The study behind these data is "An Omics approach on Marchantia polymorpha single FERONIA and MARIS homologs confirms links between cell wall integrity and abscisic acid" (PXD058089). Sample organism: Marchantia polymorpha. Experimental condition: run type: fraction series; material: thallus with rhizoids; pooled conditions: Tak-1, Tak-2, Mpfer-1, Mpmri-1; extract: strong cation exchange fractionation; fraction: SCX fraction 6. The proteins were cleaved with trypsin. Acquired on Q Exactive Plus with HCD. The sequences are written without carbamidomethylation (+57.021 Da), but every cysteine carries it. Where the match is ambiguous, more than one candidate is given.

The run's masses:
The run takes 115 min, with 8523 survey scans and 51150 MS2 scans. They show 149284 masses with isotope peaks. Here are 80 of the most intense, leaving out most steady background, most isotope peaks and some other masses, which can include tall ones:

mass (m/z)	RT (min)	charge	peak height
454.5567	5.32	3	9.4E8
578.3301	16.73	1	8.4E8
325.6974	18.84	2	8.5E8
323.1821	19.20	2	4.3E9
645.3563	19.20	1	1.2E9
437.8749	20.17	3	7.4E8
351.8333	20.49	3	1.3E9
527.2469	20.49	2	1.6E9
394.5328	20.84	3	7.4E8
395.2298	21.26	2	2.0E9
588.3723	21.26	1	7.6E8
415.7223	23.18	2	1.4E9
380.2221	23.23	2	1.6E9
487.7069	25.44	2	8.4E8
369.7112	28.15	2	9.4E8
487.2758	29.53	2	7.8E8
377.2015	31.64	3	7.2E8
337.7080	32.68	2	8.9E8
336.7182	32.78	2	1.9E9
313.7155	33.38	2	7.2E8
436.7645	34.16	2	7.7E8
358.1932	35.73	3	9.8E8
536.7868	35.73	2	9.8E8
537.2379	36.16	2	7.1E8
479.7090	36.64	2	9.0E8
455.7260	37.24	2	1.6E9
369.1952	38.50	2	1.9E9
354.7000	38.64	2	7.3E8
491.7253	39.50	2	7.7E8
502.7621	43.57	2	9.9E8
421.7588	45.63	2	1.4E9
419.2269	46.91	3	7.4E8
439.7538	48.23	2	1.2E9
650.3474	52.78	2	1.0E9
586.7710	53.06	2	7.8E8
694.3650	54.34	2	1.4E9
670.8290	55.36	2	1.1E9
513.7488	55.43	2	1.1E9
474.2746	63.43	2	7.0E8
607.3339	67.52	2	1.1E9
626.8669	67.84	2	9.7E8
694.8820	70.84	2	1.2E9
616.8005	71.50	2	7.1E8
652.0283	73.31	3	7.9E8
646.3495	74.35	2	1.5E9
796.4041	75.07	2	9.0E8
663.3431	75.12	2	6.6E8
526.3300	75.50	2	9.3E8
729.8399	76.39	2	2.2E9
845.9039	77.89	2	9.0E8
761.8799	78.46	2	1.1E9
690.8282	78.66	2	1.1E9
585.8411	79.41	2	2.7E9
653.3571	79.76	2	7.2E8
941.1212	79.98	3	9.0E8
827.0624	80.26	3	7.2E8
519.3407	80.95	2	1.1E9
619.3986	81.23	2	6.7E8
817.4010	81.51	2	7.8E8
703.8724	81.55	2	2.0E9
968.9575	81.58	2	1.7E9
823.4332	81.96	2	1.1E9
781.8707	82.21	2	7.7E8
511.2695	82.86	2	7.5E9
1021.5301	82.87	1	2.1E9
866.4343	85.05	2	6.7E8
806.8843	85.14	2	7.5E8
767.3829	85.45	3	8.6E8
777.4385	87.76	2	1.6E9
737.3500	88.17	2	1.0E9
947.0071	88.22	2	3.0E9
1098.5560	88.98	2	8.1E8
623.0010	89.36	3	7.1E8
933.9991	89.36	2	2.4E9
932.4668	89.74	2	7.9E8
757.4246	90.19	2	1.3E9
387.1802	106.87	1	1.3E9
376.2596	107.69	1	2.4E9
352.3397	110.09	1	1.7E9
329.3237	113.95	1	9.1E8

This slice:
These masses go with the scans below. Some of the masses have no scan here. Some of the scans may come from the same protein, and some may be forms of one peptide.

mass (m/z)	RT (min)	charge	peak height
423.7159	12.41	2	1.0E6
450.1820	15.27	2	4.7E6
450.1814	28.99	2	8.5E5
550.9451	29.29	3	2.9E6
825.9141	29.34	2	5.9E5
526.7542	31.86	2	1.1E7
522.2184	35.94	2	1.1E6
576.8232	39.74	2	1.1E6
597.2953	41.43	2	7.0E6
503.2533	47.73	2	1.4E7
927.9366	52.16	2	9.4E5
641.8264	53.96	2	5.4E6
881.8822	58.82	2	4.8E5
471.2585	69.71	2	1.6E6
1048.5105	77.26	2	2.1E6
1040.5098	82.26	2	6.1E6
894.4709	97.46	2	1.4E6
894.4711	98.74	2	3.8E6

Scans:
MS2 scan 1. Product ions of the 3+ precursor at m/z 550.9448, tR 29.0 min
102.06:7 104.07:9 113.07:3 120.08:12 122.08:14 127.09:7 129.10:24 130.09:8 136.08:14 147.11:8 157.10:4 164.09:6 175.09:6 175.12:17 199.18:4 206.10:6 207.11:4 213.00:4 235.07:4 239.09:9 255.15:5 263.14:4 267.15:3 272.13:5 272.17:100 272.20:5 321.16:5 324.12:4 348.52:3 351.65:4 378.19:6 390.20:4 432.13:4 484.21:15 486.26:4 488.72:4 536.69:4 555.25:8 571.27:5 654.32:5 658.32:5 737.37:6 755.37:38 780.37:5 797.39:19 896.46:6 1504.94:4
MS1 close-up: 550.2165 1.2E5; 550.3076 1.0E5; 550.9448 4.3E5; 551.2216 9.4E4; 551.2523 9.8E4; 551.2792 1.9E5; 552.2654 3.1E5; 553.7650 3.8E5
Interpretation: KNPGAGGTNVPSSPDPR
How sure: strong
Fragment assignments:
113.07 → b2-18^2+
175.12 → y1
255.15 → y2-17
263.14 → b6^2+
272.17 → y2
378.19 → y7^2+
390.20 → b9-18^2+
484.21 → internal PSSPD
555.25 → y11-17^2+
571.27 → y5
658.32 → y6
737.37 → y7-18
755.37 → y7
780.37 → b9-17
797.39 → b9
896.46 → b10

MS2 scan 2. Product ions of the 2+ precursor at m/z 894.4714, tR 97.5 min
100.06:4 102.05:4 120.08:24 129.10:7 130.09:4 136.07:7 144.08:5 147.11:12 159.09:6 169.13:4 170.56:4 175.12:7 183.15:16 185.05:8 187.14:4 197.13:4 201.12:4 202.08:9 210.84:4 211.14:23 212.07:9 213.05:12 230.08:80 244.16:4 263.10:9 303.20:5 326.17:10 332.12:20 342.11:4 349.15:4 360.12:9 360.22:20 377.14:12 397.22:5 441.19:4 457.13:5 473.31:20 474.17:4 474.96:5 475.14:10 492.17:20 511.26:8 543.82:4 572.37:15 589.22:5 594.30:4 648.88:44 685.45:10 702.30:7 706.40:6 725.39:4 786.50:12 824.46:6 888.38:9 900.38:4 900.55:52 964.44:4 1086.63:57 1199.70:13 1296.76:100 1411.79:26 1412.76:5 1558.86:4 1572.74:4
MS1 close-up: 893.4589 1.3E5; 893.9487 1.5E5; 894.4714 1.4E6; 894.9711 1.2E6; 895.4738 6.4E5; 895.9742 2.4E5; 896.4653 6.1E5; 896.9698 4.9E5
Interpretation: NN[+0.9840]FDPLWNTLVLGGVK
How sure: weak
Competing matches: N[+0.9840]NFDPLWNTLVLGGVK (very weak)
Fragment assignments, assuming the first:
120.08 → Imm-F
129.10 → y1-18
130.09 → y1-17
147.11 → y1
159.09 → Imm-W
183.15 → internal PL-28
202.08 → a2
211.14 → internal PL
212.07 → b2-18
213.05 → b2-17
230.08 → b2
263.10 → internal N[+0.9840]F
303.20 → y3
326.17 → internal DPL
349.15 → a3
360.12 → b3-17
360.22 → y4
377.14 → b3
397.22 → internal PLW
473.31 → y5
474.17 → b4-18
475.14 → b4-17
492.17 → b4
511.26 → internal PLWN
543.82 → y10^2+
572.37 → y6
589.22 → b5
648.88 → y12^2+
685.45 → y7
702.30 → b6
706.40 → y13^2+
786.50 → y8
888.38 → b7
900.55 → y9
1086.63 → y10
1199.70 → y11
1296.76 → y12
1411.79 → y13
1558.86 → y14

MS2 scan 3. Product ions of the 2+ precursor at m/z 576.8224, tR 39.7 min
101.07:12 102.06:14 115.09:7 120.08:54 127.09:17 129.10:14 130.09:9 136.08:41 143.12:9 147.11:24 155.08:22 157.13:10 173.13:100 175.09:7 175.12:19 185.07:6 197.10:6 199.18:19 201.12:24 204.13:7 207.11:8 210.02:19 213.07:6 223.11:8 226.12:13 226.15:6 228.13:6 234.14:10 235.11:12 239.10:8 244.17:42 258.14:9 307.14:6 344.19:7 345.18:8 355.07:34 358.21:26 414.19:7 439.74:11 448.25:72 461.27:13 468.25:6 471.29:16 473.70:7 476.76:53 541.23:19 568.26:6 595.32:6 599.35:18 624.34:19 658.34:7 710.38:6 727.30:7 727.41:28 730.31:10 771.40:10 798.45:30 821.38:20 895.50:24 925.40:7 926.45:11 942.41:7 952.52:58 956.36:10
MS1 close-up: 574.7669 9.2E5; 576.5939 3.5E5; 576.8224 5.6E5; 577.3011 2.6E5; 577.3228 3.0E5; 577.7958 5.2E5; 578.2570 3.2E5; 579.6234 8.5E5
Interpretation: SLGPAQQINPK
How sure: very strong
Fragment assignments:
101.07 → Imm-Q
127.09 → internal GP-28
129.10 → y1-18
130.09 → y1-17
147.11 → y1
155.08 → internal GP
173.13 → a2
201.12 → b2
226.12 → internal GPA
226.15 → y2-18
228.13 → internal IN
244.17 → y2
258.14 → b3
358.21 → y3
439.74 → y8-17^2+
448.25 → y8^2+
468.25 → y9-17^2+
471.29 → y4
476.76 → y9^2+
599.35 → y5
710.38 → y6-17
727.41 → y6
798.45 → y7
895.50 → y8
952.52 → y9

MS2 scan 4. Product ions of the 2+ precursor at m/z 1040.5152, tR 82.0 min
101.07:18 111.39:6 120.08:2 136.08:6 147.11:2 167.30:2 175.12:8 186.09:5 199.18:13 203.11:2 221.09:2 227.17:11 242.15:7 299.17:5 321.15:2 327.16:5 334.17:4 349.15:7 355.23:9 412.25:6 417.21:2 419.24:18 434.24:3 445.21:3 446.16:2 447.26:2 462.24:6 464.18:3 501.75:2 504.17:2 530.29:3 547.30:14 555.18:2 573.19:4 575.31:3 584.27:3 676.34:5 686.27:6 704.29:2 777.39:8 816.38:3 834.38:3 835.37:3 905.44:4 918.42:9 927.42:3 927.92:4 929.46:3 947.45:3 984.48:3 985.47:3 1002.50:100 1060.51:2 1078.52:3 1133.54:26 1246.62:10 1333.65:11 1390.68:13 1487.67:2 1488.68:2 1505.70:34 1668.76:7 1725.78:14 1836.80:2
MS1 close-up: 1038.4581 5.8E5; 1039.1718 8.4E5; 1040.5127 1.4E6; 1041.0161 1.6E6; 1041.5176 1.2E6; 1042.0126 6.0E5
Interpretation: ILQGYN[+0.9840]GSLMPQTEQPFR
How sure: very strong
Fragment assignments:
101.07 → Imm-Q
120.08 → Imm-F
136.08 → Imm-Y
175.12 → y1
186.09 → internal QG
199.18 → a2
221.09 → internal GY
227.17 → b2
242.15 → internal LQ
299.17 → internal LQG
327.16 → internal PQT
349.15 → internal QGY
355.23 → b3
412.25 → b4
419.24 → y3
462.24 → internal LQGY
464.18 → internal QGYN[+0.9840]
575.31 → b5
584.27 → internal PQTEQ
676.34 → y5
777.39 → y6
816.38 → b8-18
905.44 → y7
918.42 → y16-18^2+
927.42 → y16^2+
927.92 → y16^2+ iso1
929.46 → b9-18
984.48 → y8-18
985.47 → y8-17
1002.50 → y8
1060.51 → b10-18
1078.52 → b10
1133.54 → y9
1246.62 → y10
1333.65 → y11
1390.68 → y12
1487.67 → y13-18
1488.68 → y13-17
1505.70 → y13
1668.76 → y14
1725.78 → y15

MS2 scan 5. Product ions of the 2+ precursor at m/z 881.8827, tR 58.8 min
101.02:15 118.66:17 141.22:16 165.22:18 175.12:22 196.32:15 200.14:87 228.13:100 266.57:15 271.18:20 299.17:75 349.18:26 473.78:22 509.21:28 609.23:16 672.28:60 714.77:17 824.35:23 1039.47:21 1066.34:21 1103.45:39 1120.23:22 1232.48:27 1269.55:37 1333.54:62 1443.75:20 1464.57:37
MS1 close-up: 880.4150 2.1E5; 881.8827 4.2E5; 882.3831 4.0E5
Interpretation: NLAMTEM[+15.9949]NGIYCSSR
How sure: very strong
Fragment assignments:
175.12 → y1
200.14 → a2
228.13 → b2
271.18 → a3
299.17 → b3
349.18 → y3
509.21 → y4
672.28 → y5
1103.45 → y9
1269.55 → y11-64
1333.54 → y11
1464.57 → y12

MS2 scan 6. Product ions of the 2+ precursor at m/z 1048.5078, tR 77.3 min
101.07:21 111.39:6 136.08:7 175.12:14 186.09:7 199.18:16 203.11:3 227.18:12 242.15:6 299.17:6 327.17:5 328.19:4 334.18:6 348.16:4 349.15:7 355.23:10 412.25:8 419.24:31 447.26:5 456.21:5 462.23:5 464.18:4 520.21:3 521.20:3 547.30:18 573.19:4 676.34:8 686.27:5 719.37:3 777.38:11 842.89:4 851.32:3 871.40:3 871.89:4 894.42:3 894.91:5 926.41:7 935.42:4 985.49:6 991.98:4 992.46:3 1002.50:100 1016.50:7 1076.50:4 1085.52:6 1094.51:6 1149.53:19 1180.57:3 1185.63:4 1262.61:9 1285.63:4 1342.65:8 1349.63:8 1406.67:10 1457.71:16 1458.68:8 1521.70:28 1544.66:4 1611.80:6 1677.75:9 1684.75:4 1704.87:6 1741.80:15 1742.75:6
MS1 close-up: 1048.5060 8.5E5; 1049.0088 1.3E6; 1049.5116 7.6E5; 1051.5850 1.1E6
Relative to scan 4, this peptide measures about 15.99 Da heavier. Recurring here: that scan's b2, b3, b4, y1, y3, y5, y6 and y8. Shifted by that mass: that scan's b10 to 1094.51, y9 to 1149.53, y10 to 1262.61, y11 to 1349.63, y12 to 1406.67.
Interpretation: ILQGYN[+0.9840]GSLM[+15.9949]PQTEQPFR
How sure: very strong
Fragment assignments:
101.07 → Imm-Q
136.08 → Imm-Y
175.12 → y1
186.09 → internal QG
199.18 → a2
227.18 → b2
242.15 → internal LQ
299.17 → internal LQG
327.17 → internal PQT
348.16 → internal SLM[+15.9949]
349.15 → internal QGY
355.23 → b3
412.25 → b4
419.24 → y3
456.21 → internal PQTE
462.23 → internal LQGY
464.18 → internal QGYN[+0.9840]
547.30 → y4
676.34 → y5
777.38 → y6
842.89 → y14^2+
871.40 → y15^2+
926.41 → y16-18^2+
935.42 → y16^2+
985.49 → y8-17
991.98 → y17^2+
1002.50 → y8
1016.50 → precursor-64^2+
1076.50 → b10-18
1094.51 → b10
1149.53 → y9
1262.61 → y10
1349.63 → y11
1406.67 → y12
1457.71 → y13-64
1521.70 → y13
1677.75 → b15
1684.75 → y14
1741.80 → y15

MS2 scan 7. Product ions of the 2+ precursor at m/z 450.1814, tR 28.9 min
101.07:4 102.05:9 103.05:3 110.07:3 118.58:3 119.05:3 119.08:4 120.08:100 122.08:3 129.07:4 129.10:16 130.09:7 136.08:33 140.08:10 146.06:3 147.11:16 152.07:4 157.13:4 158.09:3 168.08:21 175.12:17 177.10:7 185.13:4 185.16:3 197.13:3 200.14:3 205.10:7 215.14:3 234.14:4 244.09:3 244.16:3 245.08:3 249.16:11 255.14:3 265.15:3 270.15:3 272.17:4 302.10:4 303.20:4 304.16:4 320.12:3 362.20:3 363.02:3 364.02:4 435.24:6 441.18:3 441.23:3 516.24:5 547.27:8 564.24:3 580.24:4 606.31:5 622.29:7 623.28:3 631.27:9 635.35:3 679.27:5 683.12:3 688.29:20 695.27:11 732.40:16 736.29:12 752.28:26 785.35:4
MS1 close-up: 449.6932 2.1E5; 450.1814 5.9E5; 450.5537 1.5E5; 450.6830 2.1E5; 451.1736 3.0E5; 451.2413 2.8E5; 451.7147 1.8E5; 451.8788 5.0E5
Interpretation: FGDEM[+15.9949]ER
How sure: very strong
Fragment assignments:
102.05 → Imm-E
120.08 → Imm-F
158.09 → y1-17
175.12 → y1
177.10 → a2
205.10 → b2
302.10 → internal GDE
304.16 → y2
320.12 → b3
441.18 → precursor-18^2+
516.24 → y4-64
580.24 → y4
631.27 → y5-64
688.29 → y6-64
695.27 → y5
752.28 → y6

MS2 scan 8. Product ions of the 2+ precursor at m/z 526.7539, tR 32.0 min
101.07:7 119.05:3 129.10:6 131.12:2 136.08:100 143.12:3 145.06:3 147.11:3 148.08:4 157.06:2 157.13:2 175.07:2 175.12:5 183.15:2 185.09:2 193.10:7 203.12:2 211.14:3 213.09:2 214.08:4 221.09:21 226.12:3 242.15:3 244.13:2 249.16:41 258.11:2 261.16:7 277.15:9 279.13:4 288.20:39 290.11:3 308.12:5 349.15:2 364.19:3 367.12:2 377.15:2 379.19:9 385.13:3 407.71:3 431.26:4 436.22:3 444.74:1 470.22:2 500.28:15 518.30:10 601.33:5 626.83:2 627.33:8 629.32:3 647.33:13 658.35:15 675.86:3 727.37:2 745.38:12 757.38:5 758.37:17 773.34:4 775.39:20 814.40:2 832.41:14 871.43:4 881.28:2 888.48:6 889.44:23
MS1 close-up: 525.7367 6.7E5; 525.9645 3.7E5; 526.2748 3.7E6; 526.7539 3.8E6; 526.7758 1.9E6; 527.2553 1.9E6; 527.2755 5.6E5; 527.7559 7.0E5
Interpretation: YGSSGTPDIR
How sure: very strong
Fragment assignments:
136.08 → Imm-Y
145.06 → internal GS
157.06 → internal SS-18
175.07 → internal SS
175.12 → y1
185.09 → internal PD-28
193.10 → a2
213.09 → internal PD
221.09 → b2
288.20 → y2
290.11 → b3-18
308.12 → b3
364.19 → y7-18^2+
377.15 → b4-18
407.71 → y8-18^2+
436.22 → y9-18^2+
500.28 → y4
601.33 → y5
658.35 → y6
727.37 → y7-18
745.38 → y7
814.40 → y8-18
832.41 → y8
871.43 → y9-18
889.44 → y9
Apparently also in the isolation window: YLQESGLNK/2 at m/z 526.27, with y1 147.11, y2 261.16, b2 277.15, y4 431.26, y5 518.30, y6 647.33, y7 775.39, y8 888.48

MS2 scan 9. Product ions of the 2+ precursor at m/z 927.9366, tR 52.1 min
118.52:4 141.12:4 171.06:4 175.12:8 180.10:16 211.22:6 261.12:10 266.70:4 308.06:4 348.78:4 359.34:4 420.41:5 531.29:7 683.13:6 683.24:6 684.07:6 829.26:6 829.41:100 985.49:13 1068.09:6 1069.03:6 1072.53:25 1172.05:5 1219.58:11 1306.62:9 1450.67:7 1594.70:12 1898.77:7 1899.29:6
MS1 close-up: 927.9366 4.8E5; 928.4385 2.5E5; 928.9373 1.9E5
Interpretation: LM[+15.9949]SGSGSFSGVPNSPSTAR
How sure: very strong
Fragment assignments:
175.12 → y1
261.12 → b2
531.29 → y5
829.41 → y8
985.49 → y10
1072.53 → y11
1219.58 → y12
1306.62 → y13
1450.67 → y15
1594.70 → y17

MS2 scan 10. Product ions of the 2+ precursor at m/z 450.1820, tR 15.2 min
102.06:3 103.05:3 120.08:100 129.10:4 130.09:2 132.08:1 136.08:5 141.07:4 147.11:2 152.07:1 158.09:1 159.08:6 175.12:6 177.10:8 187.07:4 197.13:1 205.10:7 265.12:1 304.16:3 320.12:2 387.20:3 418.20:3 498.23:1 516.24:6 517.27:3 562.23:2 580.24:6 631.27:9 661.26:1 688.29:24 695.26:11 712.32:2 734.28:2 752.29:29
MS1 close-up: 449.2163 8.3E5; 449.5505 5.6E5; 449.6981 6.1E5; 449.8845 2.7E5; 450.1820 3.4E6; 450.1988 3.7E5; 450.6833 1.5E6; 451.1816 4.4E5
The same precursor as scan 7, but 14 min earlier. Shared peaks include that scan's b2, b3, y1, y2, y4, y5 and y6.
Interpretation: FGDEM[+15.9949]ER
How sure: very strong
Fragment assignments:
102.06 → Imm-E
120.08 → Imm-F
158.09 → y1-17
175.12 → y1
177.10 → a2
205.10 → b2
304.16 → y2
320.12 → b3
387.20 → y3-64
516.24 → y4-64
562.23 → y4-18
580.24 → y4
631.27 → y5-64
688.29 → y6-64
695.26 → y5
734.28 → y6-18
752.29 → y6

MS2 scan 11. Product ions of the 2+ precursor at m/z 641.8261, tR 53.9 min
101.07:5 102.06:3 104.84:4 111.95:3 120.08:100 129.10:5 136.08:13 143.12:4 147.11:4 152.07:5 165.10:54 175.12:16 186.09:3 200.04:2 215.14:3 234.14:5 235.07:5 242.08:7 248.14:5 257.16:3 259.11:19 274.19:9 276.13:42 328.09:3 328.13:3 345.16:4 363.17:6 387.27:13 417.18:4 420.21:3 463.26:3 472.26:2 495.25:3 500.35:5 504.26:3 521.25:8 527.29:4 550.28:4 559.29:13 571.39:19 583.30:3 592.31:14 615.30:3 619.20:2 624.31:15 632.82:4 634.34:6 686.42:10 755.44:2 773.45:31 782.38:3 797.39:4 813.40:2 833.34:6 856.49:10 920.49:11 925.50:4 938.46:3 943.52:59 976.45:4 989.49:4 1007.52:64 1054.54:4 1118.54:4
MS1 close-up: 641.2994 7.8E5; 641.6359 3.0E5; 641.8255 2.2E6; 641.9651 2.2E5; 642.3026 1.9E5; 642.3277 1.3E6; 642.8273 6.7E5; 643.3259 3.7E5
Interpretation: FQSM[+15.9949]SDAIIVR
How sure: very strong
Fragment assignments:
101.07 → Imm-Q
120.08 → Imm-F
175.12 → y1
235.07 → internal SM[+15.9949]
248.14 → a2
257.16 → y2-17
259.11 → b2-17
274.19 → y2
276.13 → b2
345.16 → b3-18
363.17 → b3
387.27 → y3
472.26 → y9-64^2+
495.25 → y9-18^2+
500.35 → y4
504.26 → y9^2+
559.29 → y10-18^2+
571.39 → y5
632.82 → precursor-18^2+
686.42 → y6
755.44 → y7-18
773.45 → y7
856.49 → y8-64
920.49 → y8
943.52 → y9-64
1007.52 → y9
1118.54 → y10-17

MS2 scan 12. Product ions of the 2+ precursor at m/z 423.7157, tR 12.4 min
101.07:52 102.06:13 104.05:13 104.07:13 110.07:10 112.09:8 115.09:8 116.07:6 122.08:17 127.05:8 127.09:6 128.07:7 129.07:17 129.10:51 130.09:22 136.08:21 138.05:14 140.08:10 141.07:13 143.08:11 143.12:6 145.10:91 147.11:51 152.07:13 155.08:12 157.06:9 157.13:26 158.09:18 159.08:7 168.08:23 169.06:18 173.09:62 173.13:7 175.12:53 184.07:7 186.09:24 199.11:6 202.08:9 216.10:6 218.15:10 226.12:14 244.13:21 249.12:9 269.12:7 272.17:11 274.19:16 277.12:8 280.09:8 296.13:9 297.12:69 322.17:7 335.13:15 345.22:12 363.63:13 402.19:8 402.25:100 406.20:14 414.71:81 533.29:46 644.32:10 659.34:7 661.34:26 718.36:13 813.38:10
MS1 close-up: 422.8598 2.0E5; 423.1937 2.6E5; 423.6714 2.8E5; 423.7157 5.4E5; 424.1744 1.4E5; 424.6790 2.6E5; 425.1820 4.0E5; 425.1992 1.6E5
Interpretation: QGQMGAVR
How sure: very strong
Fragment assignments:
101.07 → a1
104.05 → Imm-M
112.09 → Imm-R-17
129.07 → internal GA
158.09 → a2
168.08 → b2-18
169.06 → b2-17
175.12 → y1
186.09 → b2
274.19 → y2
296.13 → b3-18
297.12 → b3-17
345.22 → y3
402.25 → y4
414.71 → precursor-18^2+
533.29 → y5
644.32 → y6-17
661.34 → y6
718.36 → y7

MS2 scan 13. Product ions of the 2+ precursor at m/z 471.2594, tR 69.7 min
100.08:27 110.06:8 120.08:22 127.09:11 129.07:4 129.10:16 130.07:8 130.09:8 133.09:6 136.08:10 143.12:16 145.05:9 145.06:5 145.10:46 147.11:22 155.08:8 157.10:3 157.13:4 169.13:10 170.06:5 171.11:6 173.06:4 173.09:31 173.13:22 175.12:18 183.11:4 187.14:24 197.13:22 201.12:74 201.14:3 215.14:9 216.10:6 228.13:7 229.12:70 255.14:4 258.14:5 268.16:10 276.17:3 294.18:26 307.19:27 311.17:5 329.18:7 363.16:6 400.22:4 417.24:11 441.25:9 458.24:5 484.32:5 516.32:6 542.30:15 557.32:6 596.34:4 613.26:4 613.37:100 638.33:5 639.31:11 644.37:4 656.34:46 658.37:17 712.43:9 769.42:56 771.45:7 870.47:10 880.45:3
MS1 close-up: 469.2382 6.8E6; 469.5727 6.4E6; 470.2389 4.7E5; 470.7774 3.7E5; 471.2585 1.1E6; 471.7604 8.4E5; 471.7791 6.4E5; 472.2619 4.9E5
Interpretation: ATLNTFFK
How sure: very strong
Fragment assignments:
120.08 → Imm-F
129.10 → y1-18
130.09 → y1-17
145.10 → a2
147.11 → y1
155.08 → b2-18
173.09 → b2
268.16 → b3-18
276.17 → y2-18
294.18 → y2
311.17 → internal TLN-18
329.18 → internal TLN
363.16 → internal NTF
400.22 → b4
441.25 → y3
542.30 → y4
638.33 → y5-18
639.31 → y5-17
656.34 → y5
769.42 → y6
870.47 → y7

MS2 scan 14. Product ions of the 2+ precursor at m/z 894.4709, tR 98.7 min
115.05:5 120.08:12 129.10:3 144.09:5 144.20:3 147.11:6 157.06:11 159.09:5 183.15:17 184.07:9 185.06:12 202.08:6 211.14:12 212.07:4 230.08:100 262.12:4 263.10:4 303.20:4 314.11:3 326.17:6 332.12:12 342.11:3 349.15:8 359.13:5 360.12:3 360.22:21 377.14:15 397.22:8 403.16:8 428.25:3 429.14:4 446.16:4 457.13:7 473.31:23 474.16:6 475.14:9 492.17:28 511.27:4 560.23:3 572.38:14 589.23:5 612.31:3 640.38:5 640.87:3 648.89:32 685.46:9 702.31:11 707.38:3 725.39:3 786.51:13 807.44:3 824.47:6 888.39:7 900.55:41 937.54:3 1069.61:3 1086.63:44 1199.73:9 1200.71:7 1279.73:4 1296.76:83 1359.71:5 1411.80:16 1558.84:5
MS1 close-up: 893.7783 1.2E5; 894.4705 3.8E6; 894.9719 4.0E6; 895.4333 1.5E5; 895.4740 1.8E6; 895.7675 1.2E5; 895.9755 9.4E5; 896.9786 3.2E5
Interpretation: NN[+0.9840]FDPLWNTLVLGGVK
How sure: moderate
Competing matches: N[+0.9840]NFDPLWNTLVLGGVK (very weak)
Fragment assignments, assuming the first:
115.05 → internal GG
120.08 → Imm-F
129.10 → y1-18
147.11 → y1
159.09 → Imm-W
183.15 → internal PL-28
202.08 → a2
211.14 → internal PL
212.07 → b2-18
230.08 → b2
263.10 → internal N[+0.9840]F
303.20 → y3
326.17 → internal DPL
349.15 → a3
359.13 → b3-18
360.12 → b3-17
360.22 → y4
377.14 → b3
397.22 → internal PLW
428.25 → internal NTLV
473.31 → y5
474.16 → b4-18
475.14 → b4-17
492.17 → b4
511.27 → internal PLWN
572.38 → y6
589.23 → b5
612.31 → internal PLWNT
648.89 → y12^2+
685.46 → y7
702.31 → b6
725.39 → internal PLWNTL
786.51 → y8
888.39 → b7
900.55 → y9
1069.61 → y10-17
1086.63 → y10
1296.76 → y12
1411.80 → y13

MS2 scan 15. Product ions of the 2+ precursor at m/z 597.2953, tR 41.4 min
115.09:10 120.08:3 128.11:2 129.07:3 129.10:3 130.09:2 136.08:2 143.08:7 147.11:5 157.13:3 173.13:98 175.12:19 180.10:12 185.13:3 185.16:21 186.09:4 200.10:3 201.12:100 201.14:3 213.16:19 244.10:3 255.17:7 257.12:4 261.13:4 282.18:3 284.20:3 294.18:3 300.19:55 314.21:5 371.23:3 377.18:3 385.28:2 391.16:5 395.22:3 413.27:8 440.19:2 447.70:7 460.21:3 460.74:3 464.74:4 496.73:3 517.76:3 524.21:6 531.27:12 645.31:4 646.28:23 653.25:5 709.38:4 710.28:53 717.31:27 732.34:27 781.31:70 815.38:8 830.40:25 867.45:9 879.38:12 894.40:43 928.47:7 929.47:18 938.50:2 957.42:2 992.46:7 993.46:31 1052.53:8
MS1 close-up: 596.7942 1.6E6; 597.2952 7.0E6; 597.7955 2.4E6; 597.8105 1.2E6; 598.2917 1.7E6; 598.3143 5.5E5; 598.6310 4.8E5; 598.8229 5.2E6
Interpretation: SIVLAGEM[+15.9949]SDR
How sure: very strong
Fragment assignments:
129.07 → internal AG
157.13 → internal LA-28
173.13 → a2
175.12 → y1
185.13 → internal LA
185.16 → internal IV-28
201.12 → b2
213.16 → internal IV
282.18 → b3-18
284.20 → internal VLA
300.19 → b3
377.18 → y3
391.16 → y7^2+
413.27 → b4
447.70 → y8^2+
460.21 → y4-64
524.21 → y4
646.28 → y6-64
653.25 → y5
710.28 → y6
717.31 → y7-64
781.31 → y7
830.40 → y8-64
894.40 → y8
929.47 → y9-64
993.46 → y9
Apparently also in the isolation window: SIIM[+15.9949]SNPQMR/2 at m/z 596.79, with b3 314.21, y4 531.27, y6 732.34, y7 879.38, y8 992.46

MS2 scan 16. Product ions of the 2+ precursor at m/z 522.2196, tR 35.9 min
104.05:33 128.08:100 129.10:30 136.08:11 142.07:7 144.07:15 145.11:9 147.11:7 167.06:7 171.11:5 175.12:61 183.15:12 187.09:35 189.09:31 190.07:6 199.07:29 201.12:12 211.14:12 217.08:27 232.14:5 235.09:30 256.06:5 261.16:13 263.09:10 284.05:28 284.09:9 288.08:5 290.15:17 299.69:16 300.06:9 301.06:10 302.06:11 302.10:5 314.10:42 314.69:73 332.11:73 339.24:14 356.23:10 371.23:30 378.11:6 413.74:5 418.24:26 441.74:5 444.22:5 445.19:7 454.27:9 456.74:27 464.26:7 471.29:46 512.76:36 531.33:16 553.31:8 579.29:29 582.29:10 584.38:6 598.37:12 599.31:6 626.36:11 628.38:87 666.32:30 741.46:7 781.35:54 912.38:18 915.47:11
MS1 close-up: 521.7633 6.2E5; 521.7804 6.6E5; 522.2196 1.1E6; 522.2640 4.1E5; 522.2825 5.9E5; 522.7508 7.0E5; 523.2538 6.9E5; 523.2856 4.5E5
Interpretation: MMDSPYSGR
How sure: very strong
Fragment assignments:
104.05 → Imm-M
136.08 → Imm-Y
175.12 → y1
232.14 → y2
235.09 → a2
263.09 → b2
290.15 → y5^2+
378.11 → b3
579.29 → y5
666.32 → y6
781.35 → y7
912.38 → y8

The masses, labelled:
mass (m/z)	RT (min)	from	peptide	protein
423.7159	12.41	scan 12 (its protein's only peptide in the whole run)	QGQMGAVR	Uncharacterized protein (A0A176WKI6) (rests on one peptide)
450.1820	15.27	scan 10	FGDEM[+15.9949]ER	RRM domain-containing protein (A0A176VUG4)
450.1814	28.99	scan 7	FGDEM[+15.9949]ER	RRM domain-containing protein (A0A176VUG4)
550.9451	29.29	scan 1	KNPGAGGTNVPSSPDPR	Uncharacterized protein (A0AAF6B1R3)
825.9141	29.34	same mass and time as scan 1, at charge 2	KNPGAGGTNVPSSPDPR	Uncharacterized protein (A0AAF6B1R3)
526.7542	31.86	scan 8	YGSSGTPDIR	Uncharacterized protein (A0AAF6B1R3)
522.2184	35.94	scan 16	MMDSPYSGR	Uncharacterized protein (A0AAF6B1R3)
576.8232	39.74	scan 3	SLGPAQQINPK	RRM domain-containing protein (A0A176VUG4)
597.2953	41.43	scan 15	SIVLAGEM[+15.9949]SDR	Uncharacterized protein (A0AAF6B377)
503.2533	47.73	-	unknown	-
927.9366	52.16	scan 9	LM[+15.9949]SGSGSFSGVPNSPSTAR	Uncharacterized protein (A0AAF6B1R3)
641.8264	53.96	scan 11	FQSM[+15.9949]SDAIIVR	Uncharacterized protein (A0AAF6B1R3)
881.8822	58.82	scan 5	NLAMTEM[+15.9949]NGIYCSSR	RRM domain-containing protein (A0A176VUG4)
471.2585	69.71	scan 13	ATLNTFFK	Uncharacterized protein (A0AAF6B377)
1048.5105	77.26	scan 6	ILQGYN[+0.9840]GSLM[+15.9949]PQTEQPFR	RRM domain-containing protein (A0A176VUG4)
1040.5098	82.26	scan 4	ILQGYN[+0.9840]GSLMPQTEQPFR	RRM domain-containing protein (A0A176VUG4)
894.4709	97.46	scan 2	NN[+0.9840]FDPLWNTLVLGGVK (site uncertain)	Proteasome subunit beta (A0A176VZG3)
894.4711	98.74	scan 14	NN[+0.9840]FDPLWNTLVLGGVK (site uncertain)	Proteasome subunit beta (A0A176VZG3)

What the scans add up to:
- Scans 1, 8, 9, 11 and 16: 5 peptides of Uncharacterized protein (Mp_3g17240, A0AAF6B1R3). These scans cover residues 10-18, 82-92, 145-173 and 246-262 of its 273 residues.
- Scans 3, 4, 5, 6, 7 and 10: 4 peptides of RRM domain-containing protein (AXG93_3340s1120, A0A176VUG4). These scans cover residues 107-124, 192-213 and 225-235 of its 484 residues.
- Scans 13 and 15: 2 peptides of Uncharacterized protein (Mp_3g21360, A0AAF6B377). These scans cover residues 80-87 and 122-132 of its 325 residues.